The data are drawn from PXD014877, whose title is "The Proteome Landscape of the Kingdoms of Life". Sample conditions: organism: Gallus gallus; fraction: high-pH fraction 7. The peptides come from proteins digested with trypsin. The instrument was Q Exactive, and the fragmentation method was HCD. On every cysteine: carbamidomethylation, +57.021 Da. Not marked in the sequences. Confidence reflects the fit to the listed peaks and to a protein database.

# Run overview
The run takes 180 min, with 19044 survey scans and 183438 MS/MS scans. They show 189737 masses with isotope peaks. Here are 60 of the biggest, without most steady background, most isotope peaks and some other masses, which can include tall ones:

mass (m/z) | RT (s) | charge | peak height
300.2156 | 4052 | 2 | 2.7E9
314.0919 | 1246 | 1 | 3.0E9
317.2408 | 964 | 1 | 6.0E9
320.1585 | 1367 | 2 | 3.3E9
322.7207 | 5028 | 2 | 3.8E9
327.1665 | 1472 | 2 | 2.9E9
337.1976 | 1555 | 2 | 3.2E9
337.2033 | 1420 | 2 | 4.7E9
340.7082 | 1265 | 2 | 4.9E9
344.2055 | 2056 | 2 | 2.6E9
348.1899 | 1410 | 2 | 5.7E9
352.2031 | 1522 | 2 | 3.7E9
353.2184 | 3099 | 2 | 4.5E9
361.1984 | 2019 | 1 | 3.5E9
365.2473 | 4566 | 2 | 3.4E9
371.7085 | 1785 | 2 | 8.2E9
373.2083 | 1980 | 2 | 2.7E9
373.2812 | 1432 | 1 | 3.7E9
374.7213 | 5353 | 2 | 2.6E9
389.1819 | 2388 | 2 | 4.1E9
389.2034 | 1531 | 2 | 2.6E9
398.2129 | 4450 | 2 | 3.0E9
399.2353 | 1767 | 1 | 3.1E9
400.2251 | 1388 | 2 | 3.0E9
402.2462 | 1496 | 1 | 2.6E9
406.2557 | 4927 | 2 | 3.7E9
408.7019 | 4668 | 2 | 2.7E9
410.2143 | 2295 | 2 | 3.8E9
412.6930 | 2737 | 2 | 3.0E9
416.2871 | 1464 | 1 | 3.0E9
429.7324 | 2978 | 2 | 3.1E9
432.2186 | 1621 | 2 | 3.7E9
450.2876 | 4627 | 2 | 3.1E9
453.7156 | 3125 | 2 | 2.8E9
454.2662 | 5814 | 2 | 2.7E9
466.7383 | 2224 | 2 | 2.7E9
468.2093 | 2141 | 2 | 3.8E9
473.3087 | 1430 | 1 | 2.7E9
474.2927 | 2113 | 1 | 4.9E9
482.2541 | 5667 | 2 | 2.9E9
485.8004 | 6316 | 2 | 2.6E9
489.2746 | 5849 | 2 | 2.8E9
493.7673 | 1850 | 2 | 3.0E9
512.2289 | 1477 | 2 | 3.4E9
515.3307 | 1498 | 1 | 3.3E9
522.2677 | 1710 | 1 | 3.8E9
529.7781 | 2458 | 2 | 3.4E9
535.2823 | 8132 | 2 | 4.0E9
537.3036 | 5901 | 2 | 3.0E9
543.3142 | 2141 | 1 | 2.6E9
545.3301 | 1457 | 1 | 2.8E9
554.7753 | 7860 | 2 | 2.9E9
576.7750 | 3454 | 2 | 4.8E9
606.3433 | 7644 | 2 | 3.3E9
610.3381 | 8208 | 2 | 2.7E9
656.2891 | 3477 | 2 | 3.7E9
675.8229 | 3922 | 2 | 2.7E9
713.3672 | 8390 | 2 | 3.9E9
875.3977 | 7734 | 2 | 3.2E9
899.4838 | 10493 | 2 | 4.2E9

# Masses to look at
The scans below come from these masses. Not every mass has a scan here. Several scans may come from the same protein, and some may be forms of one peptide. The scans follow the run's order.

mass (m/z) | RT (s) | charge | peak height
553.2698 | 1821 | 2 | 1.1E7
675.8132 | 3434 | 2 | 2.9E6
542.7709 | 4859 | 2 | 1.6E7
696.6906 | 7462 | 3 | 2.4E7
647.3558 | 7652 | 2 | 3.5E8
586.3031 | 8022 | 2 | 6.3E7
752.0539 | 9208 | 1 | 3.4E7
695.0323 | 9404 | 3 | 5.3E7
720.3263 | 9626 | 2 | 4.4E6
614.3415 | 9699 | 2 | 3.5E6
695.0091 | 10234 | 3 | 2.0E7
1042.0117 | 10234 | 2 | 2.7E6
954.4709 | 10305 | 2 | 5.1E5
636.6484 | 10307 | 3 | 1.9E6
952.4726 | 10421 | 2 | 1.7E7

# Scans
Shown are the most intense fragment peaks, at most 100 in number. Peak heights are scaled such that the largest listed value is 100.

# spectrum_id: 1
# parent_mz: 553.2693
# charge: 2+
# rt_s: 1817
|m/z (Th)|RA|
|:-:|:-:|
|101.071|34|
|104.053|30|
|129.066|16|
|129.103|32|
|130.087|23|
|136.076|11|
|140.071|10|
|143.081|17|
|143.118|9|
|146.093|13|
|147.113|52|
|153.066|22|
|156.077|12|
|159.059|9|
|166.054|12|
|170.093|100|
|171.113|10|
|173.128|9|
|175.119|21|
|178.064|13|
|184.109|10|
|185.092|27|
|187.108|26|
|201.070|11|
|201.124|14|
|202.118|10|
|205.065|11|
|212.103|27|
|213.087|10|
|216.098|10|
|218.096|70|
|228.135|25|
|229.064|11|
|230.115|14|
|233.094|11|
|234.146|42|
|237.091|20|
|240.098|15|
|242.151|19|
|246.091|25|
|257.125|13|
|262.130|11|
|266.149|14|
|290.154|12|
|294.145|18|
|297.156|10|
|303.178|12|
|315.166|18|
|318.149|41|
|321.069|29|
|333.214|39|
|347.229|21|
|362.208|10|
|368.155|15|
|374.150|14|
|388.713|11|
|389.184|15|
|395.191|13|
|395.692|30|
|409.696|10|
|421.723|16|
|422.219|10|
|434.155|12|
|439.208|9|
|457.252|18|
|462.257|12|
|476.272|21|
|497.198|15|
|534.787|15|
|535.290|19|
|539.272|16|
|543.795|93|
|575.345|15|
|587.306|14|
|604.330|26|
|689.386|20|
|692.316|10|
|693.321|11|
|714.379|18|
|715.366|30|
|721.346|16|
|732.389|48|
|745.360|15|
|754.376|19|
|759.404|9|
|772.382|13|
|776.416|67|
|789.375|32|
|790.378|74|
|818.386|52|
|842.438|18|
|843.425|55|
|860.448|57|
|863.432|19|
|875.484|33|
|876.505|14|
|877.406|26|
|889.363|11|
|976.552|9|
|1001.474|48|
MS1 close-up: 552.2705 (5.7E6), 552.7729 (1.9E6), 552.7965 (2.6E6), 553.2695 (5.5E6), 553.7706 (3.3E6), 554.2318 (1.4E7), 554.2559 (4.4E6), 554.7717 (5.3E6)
Proposed sequence: NMQQQELSK [99%]
Peaks accounted for: a2 (218.096); y7 (860.448); y7-NH3 (843.425); y1 (147.113); y6 (732.389); y2 (234.146); Imm-Q (101.071); y1-H2O (129.103); y6-NH3 (715.366); Imm-M (104.053); y5 (604.330); b2 (246.091); y1-NH3 (130.087); y3 (347.229); y4 (476.272); y7-H2O (842.438); y6-H2O (714.379); y7-H2O++ (421.723); y5-NH3 (587.306); b3 (374.150); b2-NH3 (229.064); y7-NH3++ (422.219)

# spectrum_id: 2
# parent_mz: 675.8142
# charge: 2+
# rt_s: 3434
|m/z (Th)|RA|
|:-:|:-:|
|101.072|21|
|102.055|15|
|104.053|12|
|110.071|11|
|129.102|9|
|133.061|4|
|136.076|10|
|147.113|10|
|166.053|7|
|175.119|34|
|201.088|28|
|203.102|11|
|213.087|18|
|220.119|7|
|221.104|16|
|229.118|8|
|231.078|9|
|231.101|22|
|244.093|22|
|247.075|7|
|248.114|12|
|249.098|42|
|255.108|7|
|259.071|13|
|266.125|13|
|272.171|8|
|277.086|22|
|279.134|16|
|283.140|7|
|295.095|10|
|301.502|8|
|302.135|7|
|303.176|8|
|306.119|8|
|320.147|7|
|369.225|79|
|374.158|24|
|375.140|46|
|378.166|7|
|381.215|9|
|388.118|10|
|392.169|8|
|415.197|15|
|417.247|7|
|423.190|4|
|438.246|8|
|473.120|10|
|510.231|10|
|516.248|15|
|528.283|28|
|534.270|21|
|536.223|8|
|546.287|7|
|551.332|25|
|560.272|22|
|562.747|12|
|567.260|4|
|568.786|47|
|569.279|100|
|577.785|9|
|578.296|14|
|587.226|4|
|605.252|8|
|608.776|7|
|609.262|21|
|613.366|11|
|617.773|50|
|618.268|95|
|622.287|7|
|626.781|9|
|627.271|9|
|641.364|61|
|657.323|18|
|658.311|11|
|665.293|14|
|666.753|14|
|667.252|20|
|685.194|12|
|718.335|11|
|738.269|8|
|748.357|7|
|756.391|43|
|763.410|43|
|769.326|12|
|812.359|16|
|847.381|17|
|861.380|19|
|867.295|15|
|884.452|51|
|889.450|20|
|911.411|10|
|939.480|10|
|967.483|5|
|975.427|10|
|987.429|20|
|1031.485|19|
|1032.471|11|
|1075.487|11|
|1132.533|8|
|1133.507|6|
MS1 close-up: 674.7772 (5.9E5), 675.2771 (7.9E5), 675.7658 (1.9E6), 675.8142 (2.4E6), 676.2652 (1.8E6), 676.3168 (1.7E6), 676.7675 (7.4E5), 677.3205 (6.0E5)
Proposed sequence: REEIIDQM[+15.9949]TEA [99%]
Peaks accounted for: b5 (641.364); b7 (884.452); b6 (756.391); b4 (528.283); y2-H2O (201.088); Imm-Q (101.072); b8 (1031.485); b8++ (516.248); Imm-E (102.055); b3 (415.197); Imm-M (104.053); a5 (613.366); b9 (1132.533); y3-H2O (302.135); y3 (320.147); b10-H2O++ (622.287); b8-CH4SO (967.483)

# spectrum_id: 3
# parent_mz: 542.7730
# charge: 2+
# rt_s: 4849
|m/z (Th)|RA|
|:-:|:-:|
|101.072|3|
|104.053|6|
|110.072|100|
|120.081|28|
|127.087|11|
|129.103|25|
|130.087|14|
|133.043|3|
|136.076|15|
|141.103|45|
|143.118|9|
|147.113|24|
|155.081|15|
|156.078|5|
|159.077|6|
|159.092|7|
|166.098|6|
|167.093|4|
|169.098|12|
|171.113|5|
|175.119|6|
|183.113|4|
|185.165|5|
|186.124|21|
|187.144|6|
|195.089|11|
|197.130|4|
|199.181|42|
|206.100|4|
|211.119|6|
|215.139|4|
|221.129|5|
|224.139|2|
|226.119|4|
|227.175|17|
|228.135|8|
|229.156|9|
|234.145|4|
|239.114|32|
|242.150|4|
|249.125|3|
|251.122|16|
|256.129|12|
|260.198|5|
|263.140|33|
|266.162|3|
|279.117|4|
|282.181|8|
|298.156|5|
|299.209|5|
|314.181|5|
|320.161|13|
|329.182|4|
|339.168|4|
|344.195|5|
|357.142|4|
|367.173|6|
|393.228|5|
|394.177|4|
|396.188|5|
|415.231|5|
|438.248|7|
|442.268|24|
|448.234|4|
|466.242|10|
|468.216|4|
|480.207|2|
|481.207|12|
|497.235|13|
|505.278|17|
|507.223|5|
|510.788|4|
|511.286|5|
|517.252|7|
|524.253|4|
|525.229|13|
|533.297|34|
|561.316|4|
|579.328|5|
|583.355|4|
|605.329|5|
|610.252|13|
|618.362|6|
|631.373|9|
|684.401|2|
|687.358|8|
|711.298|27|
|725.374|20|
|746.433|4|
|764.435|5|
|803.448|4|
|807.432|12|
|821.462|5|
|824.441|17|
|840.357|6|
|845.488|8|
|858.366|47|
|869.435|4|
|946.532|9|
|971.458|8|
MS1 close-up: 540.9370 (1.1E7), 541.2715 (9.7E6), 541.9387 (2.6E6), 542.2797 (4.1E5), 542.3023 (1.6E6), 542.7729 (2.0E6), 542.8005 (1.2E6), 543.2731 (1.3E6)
Proposed sequence: LLFTESCSK [99%]
Peaks accounted for: y7 (858.366); a2 (199.181); Imm-F (120.081); y6 (711.298); y1-H2O (129.103); y1 (147.113); b2 (227.175); y1-NH3 (130.087); y5 (610.252); y4 (481.207); y8 (971.458); y7-H2O (840.357); y3 (394.177); y2 (234.145); Imm-C(cam) (133.043)

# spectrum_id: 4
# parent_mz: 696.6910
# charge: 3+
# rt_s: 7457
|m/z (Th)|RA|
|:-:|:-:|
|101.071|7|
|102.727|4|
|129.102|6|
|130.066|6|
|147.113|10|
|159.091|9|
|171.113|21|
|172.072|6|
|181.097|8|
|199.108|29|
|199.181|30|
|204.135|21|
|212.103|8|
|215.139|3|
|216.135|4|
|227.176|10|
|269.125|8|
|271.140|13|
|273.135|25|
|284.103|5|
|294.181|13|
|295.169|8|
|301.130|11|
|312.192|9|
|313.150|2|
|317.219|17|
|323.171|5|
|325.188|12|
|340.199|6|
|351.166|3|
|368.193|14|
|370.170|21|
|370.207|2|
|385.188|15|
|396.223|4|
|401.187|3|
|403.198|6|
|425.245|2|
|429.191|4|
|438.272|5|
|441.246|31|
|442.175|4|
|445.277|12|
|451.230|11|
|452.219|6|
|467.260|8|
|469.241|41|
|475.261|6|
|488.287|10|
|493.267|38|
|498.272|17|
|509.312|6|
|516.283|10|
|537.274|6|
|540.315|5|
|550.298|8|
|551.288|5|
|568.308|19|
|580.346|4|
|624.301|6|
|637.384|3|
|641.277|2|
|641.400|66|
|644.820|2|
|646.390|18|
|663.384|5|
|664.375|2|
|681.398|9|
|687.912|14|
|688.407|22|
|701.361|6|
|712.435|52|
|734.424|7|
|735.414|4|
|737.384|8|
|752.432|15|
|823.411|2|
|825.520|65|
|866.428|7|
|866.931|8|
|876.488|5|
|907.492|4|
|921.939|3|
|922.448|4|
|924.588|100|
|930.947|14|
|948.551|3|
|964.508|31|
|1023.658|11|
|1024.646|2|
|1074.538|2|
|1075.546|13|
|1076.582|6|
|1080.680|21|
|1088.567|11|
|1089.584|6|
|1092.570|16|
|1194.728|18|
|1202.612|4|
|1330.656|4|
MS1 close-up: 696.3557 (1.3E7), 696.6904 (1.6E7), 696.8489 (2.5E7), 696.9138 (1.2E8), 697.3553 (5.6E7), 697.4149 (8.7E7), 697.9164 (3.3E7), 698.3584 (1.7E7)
Proposed sequence: LIESGWAQNPDERPSFLK isolated at M+1 [85%]
Peaks accounted for: a2 (199.181); y3++ (204.135); y16++ (930.947); y9 (1088.567); y1 (147.113); b2 (227.176); Imm-W (159.091); y15++ 13C (866.931); Imm-Q (101.071); y15++ (866.428); y12++ (701.361); y1-H2O (129.102); y7 (876.488); y11 (1330.656); y16-NH3++ (922.448); y10 (1202.612); y16-H2O++ (921.939); b4-H2O (425.245)

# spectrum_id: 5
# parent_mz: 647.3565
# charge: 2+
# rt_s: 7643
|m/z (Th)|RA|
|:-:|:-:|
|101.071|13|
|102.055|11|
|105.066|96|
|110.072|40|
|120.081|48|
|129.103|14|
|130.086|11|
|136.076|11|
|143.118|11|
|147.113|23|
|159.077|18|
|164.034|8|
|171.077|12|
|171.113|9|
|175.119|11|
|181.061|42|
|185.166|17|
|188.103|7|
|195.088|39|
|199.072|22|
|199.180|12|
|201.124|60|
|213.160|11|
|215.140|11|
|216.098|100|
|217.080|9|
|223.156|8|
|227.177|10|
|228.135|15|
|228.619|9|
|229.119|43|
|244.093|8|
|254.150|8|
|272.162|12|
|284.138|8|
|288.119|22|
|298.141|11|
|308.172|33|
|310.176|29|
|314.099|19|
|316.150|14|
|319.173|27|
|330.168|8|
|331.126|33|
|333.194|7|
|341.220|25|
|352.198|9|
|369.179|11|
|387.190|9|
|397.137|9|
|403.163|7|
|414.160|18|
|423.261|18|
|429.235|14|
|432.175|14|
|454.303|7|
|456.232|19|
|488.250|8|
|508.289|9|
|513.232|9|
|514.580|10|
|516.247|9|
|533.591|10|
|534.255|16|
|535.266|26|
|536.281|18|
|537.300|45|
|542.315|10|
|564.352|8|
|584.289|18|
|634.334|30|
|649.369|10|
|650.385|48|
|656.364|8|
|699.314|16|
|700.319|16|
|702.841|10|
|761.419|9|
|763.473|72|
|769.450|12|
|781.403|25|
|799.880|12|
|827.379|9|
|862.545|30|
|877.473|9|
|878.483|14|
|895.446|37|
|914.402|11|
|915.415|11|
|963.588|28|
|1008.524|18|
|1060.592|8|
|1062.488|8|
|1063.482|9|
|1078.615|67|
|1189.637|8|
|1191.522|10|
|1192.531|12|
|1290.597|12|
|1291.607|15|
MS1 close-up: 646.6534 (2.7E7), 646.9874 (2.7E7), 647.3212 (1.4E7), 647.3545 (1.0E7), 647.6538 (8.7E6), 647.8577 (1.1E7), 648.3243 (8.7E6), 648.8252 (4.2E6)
Proposed sequence: SQDTVLLNLYK [99%]
Peaks accounted for: b2 (216.098); y6 (763.473); y9 (1078.615); y5 (650.385); y4 (537.300); b3 (331.126); y7 (862.545); y2 (310.176); y8 (963.588); int LLN (341.220); y1 (147.113); b2-NH3 (199.072); b3-NH3 (314.099); b4-H2O (414.160); y3 (423.261); int DTV (316.150); b4 (432.175); int DTVL (429.235); y1-H2O (129.103); Imm-Q (101.071); y1-NH3 (130.086); Imm-Y (136.076); int DTV-H2O (298.141); b5-H2O (513.232); a2 (188.103); int LLNL (454.303)
Apparently also in the isolation window: DLIGHIVEFSQDQHGSR/3 at m/z 646.65, with y1 (175.119); b2 (229.119); y3 (319.173); y4 (456.232); b5 (536.281); y5 (584.289); b6 (649.369); y6 (699.314); y7 (827.379); b8 (877.473)

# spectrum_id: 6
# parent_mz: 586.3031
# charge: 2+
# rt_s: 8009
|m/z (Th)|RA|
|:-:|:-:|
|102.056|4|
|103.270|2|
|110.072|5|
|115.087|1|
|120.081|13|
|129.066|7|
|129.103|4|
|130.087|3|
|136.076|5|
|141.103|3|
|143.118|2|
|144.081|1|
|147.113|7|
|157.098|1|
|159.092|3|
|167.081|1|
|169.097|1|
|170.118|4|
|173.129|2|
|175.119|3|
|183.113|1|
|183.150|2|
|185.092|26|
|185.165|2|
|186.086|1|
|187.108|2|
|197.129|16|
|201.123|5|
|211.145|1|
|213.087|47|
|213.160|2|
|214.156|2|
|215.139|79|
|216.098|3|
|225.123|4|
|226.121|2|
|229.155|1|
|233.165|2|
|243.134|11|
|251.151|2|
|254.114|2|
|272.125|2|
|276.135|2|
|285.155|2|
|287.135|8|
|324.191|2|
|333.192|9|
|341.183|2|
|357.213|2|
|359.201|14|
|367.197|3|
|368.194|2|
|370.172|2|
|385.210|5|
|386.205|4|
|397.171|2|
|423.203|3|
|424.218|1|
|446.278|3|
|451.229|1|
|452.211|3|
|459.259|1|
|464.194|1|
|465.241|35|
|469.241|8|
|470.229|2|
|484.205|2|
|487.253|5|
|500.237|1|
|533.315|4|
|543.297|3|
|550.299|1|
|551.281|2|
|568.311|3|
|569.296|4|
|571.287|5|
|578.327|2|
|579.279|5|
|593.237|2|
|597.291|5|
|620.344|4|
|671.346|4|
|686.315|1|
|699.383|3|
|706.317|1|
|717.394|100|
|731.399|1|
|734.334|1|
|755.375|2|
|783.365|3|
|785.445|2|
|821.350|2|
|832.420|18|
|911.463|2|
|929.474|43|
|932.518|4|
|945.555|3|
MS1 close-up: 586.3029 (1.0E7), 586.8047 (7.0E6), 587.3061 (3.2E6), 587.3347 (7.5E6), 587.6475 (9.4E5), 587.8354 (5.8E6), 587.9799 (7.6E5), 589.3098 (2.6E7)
Proposed sequence: EIPDPSSLWK [99%]
Peaks accounted for: y6 (717.394); a2 (215.139); int PD (213.087); y8 (929.474); y8++ (465.241); int PS (185.092); y7 (832.420); y6++ (359.201); b2 (243.134); y2 (333.192); y1 (147.113); int PDPSSL (597.291); int PSSLW (571.287); int SL (201.123); int PSSL (385.210); y1-H2O (129.103); y5 (620.344); b2-H2O (225.123); a1 (102.056); y4 (533.315); Imm-W (159.092); y1-NH3 (130.087); y3 (446.278); y6-H2O (699.383); y8-H2O (911.463); int SL-CO (173.129); int PSS-H2O (254.114); int PSS (272.125); int PDPSS (484.205); int PDPS (397.171); int IP-CO (183.150); int PS-H2O (167.081); int PS-CO (157.098); int SL-H2O (183.113); int IP (211.145)

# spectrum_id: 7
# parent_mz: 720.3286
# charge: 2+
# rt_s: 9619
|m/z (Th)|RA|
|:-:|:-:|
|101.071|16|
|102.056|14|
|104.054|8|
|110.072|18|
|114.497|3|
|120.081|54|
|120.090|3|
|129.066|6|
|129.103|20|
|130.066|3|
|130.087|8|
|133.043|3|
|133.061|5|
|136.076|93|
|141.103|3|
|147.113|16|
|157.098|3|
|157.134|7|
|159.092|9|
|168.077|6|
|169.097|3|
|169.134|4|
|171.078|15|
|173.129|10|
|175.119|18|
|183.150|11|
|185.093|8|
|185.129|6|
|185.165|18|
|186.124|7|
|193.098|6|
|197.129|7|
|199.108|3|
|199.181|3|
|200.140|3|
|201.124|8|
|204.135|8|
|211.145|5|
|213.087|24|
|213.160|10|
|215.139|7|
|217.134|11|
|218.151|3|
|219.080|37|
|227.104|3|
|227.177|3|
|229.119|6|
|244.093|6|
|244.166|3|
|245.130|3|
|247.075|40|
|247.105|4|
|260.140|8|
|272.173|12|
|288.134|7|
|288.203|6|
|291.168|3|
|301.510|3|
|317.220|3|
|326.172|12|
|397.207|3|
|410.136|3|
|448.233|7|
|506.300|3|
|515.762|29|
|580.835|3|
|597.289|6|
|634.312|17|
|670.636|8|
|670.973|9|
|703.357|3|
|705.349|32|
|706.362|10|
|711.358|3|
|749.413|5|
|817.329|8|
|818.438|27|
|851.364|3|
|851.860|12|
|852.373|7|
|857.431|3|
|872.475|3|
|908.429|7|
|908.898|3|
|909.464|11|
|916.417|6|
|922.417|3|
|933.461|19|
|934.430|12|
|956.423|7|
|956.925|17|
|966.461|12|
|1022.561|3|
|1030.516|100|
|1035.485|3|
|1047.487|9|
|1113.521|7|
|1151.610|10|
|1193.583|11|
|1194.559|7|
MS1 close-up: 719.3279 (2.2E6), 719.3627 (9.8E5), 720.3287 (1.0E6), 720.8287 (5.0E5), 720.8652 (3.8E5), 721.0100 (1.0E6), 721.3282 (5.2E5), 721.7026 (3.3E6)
Proposed sequence: DMYPDIAWCLR [99%]
Peaks accounted for: y8 (1030.516); Imm-Y (136.076); b2 (247.075); a2 (219.080); y5 (705.349); y8++ (515.762); y6 (818.438); int PD (213.087); y7 (933.461); y1 (175.119); y4 (634.312); int PDI (326.172); y9 (1193.583); Imm-W (159.092); int DI-CO (201.124); Imm-M (104.054); int PD-CO (185.093); int IA-CO (157.134); y3 (448.233); y9++ (597.289); int DI (229.119); y2 (288.203); int IA (185.129); Imm-C(cam) (133.043); int PDIA (397.207); b3 (410.136)

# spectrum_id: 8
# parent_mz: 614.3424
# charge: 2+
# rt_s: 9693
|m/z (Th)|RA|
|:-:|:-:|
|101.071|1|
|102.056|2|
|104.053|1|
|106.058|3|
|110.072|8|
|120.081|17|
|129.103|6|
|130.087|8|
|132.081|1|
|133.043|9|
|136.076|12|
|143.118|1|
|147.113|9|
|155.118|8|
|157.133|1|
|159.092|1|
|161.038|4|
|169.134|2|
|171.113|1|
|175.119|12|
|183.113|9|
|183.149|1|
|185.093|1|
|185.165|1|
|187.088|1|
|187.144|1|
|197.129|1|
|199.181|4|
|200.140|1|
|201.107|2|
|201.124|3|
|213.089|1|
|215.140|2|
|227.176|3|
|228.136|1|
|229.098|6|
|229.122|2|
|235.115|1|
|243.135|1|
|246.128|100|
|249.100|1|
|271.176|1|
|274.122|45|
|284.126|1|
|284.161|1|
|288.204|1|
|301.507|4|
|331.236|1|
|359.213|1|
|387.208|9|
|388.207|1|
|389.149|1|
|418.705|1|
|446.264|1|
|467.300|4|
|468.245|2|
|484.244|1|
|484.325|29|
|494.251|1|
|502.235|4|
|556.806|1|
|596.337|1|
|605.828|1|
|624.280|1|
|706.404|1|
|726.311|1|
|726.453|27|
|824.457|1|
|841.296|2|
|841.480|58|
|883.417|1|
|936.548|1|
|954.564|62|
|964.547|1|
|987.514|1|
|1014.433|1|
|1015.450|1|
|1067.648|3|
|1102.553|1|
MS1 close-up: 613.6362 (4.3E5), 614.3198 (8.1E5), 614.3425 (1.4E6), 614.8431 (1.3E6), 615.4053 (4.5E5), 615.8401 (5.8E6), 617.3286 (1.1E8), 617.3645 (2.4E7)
Proposed sequence: CLIDLEPVLR [99%]
Peaks accounted for: a2 (246.128); y8 (954.564); y7 (841.480); b2 (274.122); y4 (484.325); y6 (726.453); y1 (175.119); b3 (387.208); a1 (133.043); y4-NH3 (467.300); b4 (502.235); int LI-CO (199.181); y9 (1067.648); int LI (227.176); int PV-CO (169.134); int LE-CO (215.140); Imm-E (102.056); int LE (243.135); y2 (288.204); y5-NH3 (596.337); a3 (359.213); int PV (197.129); y7-NH3 (824.457); precursor-NH3++ (605.828); y8-H2O (936.548); y2-NH3 (271.176)

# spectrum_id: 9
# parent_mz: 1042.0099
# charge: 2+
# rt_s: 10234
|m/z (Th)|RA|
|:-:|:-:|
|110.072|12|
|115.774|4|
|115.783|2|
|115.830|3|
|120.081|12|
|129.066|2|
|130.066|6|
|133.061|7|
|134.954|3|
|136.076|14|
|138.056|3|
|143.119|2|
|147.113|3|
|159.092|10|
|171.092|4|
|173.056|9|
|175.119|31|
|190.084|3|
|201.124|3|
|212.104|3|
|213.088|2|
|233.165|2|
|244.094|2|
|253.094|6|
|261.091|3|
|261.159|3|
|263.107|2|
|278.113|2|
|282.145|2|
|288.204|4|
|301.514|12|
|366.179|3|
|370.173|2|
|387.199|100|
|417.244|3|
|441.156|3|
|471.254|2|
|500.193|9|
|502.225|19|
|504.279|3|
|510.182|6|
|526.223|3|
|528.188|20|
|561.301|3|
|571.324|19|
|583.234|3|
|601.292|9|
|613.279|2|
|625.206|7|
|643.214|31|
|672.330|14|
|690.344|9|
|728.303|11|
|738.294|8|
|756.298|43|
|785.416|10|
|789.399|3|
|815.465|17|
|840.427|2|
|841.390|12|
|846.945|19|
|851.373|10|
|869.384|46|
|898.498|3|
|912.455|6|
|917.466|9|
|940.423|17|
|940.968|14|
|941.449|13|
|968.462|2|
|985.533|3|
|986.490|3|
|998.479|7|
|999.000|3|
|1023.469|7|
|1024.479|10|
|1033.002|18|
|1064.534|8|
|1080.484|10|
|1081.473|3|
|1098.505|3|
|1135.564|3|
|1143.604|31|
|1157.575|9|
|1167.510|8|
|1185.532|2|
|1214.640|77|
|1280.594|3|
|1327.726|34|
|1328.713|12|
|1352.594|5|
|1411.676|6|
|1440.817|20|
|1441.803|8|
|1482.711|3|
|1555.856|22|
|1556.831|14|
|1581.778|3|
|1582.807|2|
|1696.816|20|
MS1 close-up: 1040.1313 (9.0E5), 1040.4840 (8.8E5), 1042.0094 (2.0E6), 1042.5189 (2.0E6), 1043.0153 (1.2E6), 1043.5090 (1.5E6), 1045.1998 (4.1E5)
Proposed sequence: SN[+0.9840]GMHDLIATGSLLAVDPDR [98%]
Peaks accounted for: y3 (387.199); y12 (1214.640); b8 (869.384); b7 (756.298); y13 (1327.726); y11 (1143.604); b6 (643.214); y1 (175.119); y15 (1555.856); b17 (1696.816); y14 (1440.817); b5 (528.188); y4 (502.225); y16++ (846.945); precursor-H2O++ (1033.002); b9 (940.423); y6 (672.330); y18++ (940.968); Imm-H (110.072); a8 (841.390); a7 (728.303); y7 (785.416); b11-H2O (1080.484); b8-H2O (851.373); a5 (500.193); y5 (601.292); int N[+0.9840]G (173.056); b7-H2O (738.294); b12-H2O (1167.510); b10-H2O (1023.469); b6-H2O (625.206); y19++ (998.479); y17++ (912.455); int HD (253.094); b14 (1411.676); b5-H2O (510.182); int SL (201.124); b16 (1581.778); y9 (985.533); int HDL (366.179); b13-H2O (1280.594); b11-NH3 (1081.473); b15 (1482.711); b11 (1098.505); y8 (898.498); int N[+0.9840]GMH (441.156); b12 (1185.532); int DP (213.088); y3-NH3 (370.173)

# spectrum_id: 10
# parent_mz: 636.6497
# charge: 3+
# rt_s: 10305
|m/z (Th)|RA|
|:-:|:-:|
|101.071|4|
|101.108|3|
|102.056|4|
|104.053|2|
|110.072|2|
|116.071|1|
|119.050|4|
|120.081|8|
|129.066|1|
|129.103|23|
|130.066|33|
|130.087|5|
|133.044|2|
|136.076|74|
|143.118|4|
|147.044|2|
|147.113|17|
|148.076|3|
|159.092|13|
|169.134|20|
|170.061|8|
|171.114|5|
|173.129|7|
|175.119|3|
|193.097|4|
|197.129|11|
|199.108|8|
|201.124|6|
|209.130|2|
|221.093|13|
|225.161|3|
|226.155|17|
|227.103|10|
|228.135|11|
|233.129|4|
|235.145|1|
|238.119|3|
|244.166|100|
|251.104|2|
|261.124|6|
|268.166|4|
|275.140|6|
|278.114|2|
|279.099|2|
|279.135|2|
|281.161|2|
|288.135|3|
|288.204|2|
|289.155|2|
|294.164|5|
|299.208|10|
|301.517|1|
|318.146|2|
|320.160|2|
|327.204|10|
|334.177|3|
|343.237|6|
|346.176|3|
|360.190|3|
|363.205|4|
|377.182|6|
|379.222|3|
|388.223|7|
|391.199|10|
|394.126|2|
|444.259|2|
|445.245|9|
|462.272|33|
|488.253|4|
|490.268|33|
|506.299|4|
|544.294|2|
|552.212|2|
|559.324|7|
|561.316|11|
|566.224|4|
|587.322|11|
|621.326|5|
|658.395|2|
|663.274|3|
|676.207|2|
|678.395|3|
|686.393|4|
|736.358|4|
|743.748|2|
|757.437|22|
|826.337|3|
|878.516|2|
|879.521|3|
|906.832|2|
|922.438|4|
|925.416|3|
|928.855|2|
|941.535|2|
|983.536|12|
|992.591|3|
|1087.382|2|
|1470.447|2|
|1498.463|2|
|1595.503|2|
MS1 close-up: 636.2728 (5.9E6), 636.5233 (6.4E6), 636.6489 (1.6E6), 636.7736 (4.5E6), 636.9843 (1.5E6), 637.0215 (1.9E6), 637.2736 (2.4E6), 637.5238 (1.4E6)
Proposed sequence: WTYDPYVPEPVPW[+3.9949]VR [65%]
Peaks accounted for: Imm-Y (136.076); y6 (757.437); Imm-W (159.092); y8 (983.536); y4 (561.316); Imm-E (102.056); b4 (566.224); y1 (175.119); int PYV (360.190); b2 (288.135); b6 (826.337); y6++ (379.222); b5 (663.274); b7 (925.416); y4-NH3 (544.294); y4++ (281.161)

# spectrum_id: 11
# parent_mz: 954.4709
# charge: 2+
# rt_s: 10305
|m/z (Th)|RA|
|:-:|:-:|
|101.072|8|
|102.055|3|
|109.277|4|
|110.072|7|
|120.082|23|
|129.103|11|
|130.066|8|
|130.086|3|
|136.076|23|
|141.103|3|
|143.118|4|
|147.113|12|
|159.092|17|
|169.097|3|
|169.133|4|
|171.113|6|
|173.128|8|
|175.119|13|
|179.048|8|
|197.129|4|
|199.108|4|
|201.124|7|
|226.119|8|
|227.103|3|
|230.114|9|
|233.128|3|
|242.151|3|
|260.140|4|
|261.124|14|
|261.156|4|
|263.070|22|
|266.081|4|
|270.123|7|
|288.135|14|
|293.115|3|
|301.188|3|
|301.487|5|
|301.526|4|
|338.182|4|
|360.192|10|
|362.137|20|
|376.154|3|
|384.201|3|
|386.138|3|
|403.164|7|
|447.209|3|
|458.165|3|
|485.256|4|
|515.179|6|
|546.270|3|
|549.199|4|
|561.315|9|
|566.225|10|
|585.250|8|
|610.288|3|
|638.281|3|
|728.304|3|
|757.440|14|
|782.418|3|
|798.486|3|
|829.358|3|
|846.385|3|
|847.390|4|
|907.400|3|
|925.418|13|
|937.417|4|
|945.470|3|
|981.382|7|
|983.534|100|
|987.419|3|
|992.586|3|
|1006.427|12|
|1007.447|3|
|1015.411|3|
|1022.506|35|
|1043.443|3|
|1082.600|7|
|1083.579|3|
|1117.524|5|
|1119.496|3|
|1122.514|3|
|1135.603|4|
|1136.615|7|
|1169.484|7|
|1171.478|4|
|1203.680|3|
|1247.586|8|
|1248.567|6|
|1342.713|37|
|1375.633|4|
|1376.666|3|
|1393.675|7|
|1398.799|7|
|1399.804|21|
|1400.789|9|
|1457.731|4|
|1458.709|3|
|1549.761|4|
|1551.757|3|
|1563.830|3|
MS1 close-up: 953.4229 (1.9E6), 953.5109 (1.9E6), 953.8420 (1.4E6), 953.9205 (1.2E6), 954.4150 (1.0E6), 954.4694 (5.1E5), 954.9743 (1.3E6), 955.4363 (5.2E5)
Proposed sequence: WTYDPYVPEPVPW[+3.9949]VR [80%]
Peaks accounted for: y8 (983.534); y11 (1342.713); Imm-Y (136.076); Imm-W (159.092); b2 (288.135); y6 (757.440); y1 (175.119); b7 (925.418); b4 (566.225); int PYV (360.192); y4 (561.315); y9 (1082.600); b2-H2O (270.123); b10 (1248.567); y12 (1457.731); a2 (260.140); b7-H2O (907.400); precursor-H2O++ (945.470); Imm-E (102.055)

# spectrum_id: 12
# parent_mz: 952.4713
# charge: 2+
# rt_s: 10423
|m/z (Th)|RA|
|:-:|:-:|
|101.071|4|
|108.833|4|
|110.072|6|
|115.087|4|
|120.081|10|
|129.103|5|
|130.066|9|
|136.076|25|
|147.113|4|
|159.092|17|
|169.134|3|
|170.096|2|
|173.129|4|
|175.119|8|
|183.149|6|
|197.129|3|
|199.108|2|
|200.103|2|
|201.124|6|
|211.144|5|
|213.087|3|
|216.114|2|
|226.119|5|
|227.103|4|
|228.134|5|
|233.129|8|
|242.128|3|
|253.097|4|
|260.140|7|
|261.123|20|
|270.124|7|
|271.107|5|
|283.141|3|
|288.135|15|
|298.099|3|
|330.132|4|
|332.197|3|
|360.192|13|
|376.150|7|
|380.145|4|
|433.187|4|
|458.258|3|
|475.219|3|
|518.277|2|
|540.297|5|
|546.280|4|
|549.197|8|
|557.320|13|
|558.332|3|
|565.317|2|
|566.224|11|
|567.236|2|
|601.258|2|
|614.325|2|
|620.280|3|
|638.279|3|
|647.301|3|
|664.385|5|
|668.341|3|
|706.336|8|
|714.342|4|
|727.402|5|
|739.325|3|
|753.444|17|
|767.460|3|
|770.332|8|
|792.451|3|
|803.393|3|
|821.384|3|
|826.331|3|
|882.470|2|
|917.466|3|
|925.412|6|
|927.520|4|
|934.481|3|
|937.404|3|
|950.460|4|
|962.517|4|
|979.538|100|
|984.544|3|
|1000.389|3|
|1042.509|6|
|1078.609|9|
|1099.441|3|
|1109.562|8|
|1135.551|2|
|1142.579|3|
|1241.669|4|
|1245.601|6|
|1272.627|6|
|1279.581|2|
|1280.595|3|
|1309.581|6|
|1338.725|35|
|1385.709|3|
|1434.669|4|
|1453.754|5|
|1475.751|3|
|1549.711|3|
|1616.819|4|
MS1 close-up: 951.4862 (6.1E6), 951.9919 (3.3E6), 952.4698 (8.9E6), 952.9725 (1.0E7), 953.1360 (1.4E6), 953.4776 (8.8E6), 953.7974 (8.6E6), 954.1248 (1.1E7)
Proposed sequence: WTYDPYVPEPVPWVR [99%]
Peaks accounted for: y8 (979.538); y11 (1338.725); Imm-Y (136.076); int PY (261.123); y6 (753.444); Imm-W (159.092); b2 (288.135); int PYV (360.192); y4 (557.320); b4 (566.224); y9 (1078.609); y1 (175.119); int PY-CO (233.129); a2 (260.140); b2-H2O (270.124); int YDP (376.150); b7 (925.412); y12 (1453.754); y4-NH3 (540.297); b3-H2O (433.187); y10 (1241.669); y8-NH3 (962.517); int TYD (380.145); int PE (227.103); y13 (1616.819); int DPYV (475.219); int VP-CO (169.134); int VP (197.129); int DP (213.087); int PE-CO (199.108)

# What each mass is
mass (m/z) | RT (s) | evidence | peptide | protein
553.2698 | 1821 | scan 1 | NMQQQELSK | SMG6
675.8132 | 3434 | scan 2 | REEIIDQM[+15.9949]TEA | RIPK2
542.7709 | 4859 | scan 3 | LLFTESCSK | PSMG2
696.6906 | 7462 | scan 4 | LIESGWAQNPDERPSFLK isolated at M+1 | RIPK2
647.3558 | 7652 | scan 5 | SQDTVLLNLYK | SMG6
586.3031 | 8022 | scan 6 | EIPDPSSLWK | PSMG2
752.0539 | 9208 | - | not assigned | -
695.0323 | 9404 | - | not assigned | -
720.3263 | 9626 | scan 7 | DMYPDIAWCLR | RIPK2
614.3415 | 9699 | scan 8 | CLIDLEPVLR | RIPK2
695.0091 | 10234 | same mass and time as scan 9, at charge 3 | SN[+0.9840]GMHDLIATGSLLAVDPDR | SMG6
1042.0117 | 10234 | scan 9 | SN[+0.9840]GMHDLIATGSLLAVDPDR | SMG6
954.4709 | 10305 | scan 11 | WTYDPYVPEPVPW[+3.9949]VR (uncertain) | SMG6, if the peptide is right
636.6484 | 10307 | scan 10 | WTYDPYVPEPVPW[+3.9949]VR (uncertain) | SMG6, if the peptide is right
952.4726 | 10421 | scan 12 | WTYDPYVPEPVPWVR | SMG6

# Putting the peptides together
- Scans 1, 5, 9 and 12: 4 peptides of Pre-rRNA-processing protein TSR1 homolog (SMG6, A0A8V1ANL1). These scans cover residues 676-695, 765-775, 781-795 and 1349-1357 of its 1458 residues. Scans 10 and 11 may belong here too.
- Scans 2, 4, 7 and 8: 4 peptides of Receptor-interacting serine/threonine-protein kinase 2 (RIPK2, Q5ZJT6). These scans cover residues 116-126, 273-300 and 486-496 of its 574 residues.
- Scans 3 and 6: 2 peptides of Proteasome assembly chaperone 2 (PSMG2, A0A8V0X4H8). These scans cover residues 189-197 and 246-255 of its 273 residues.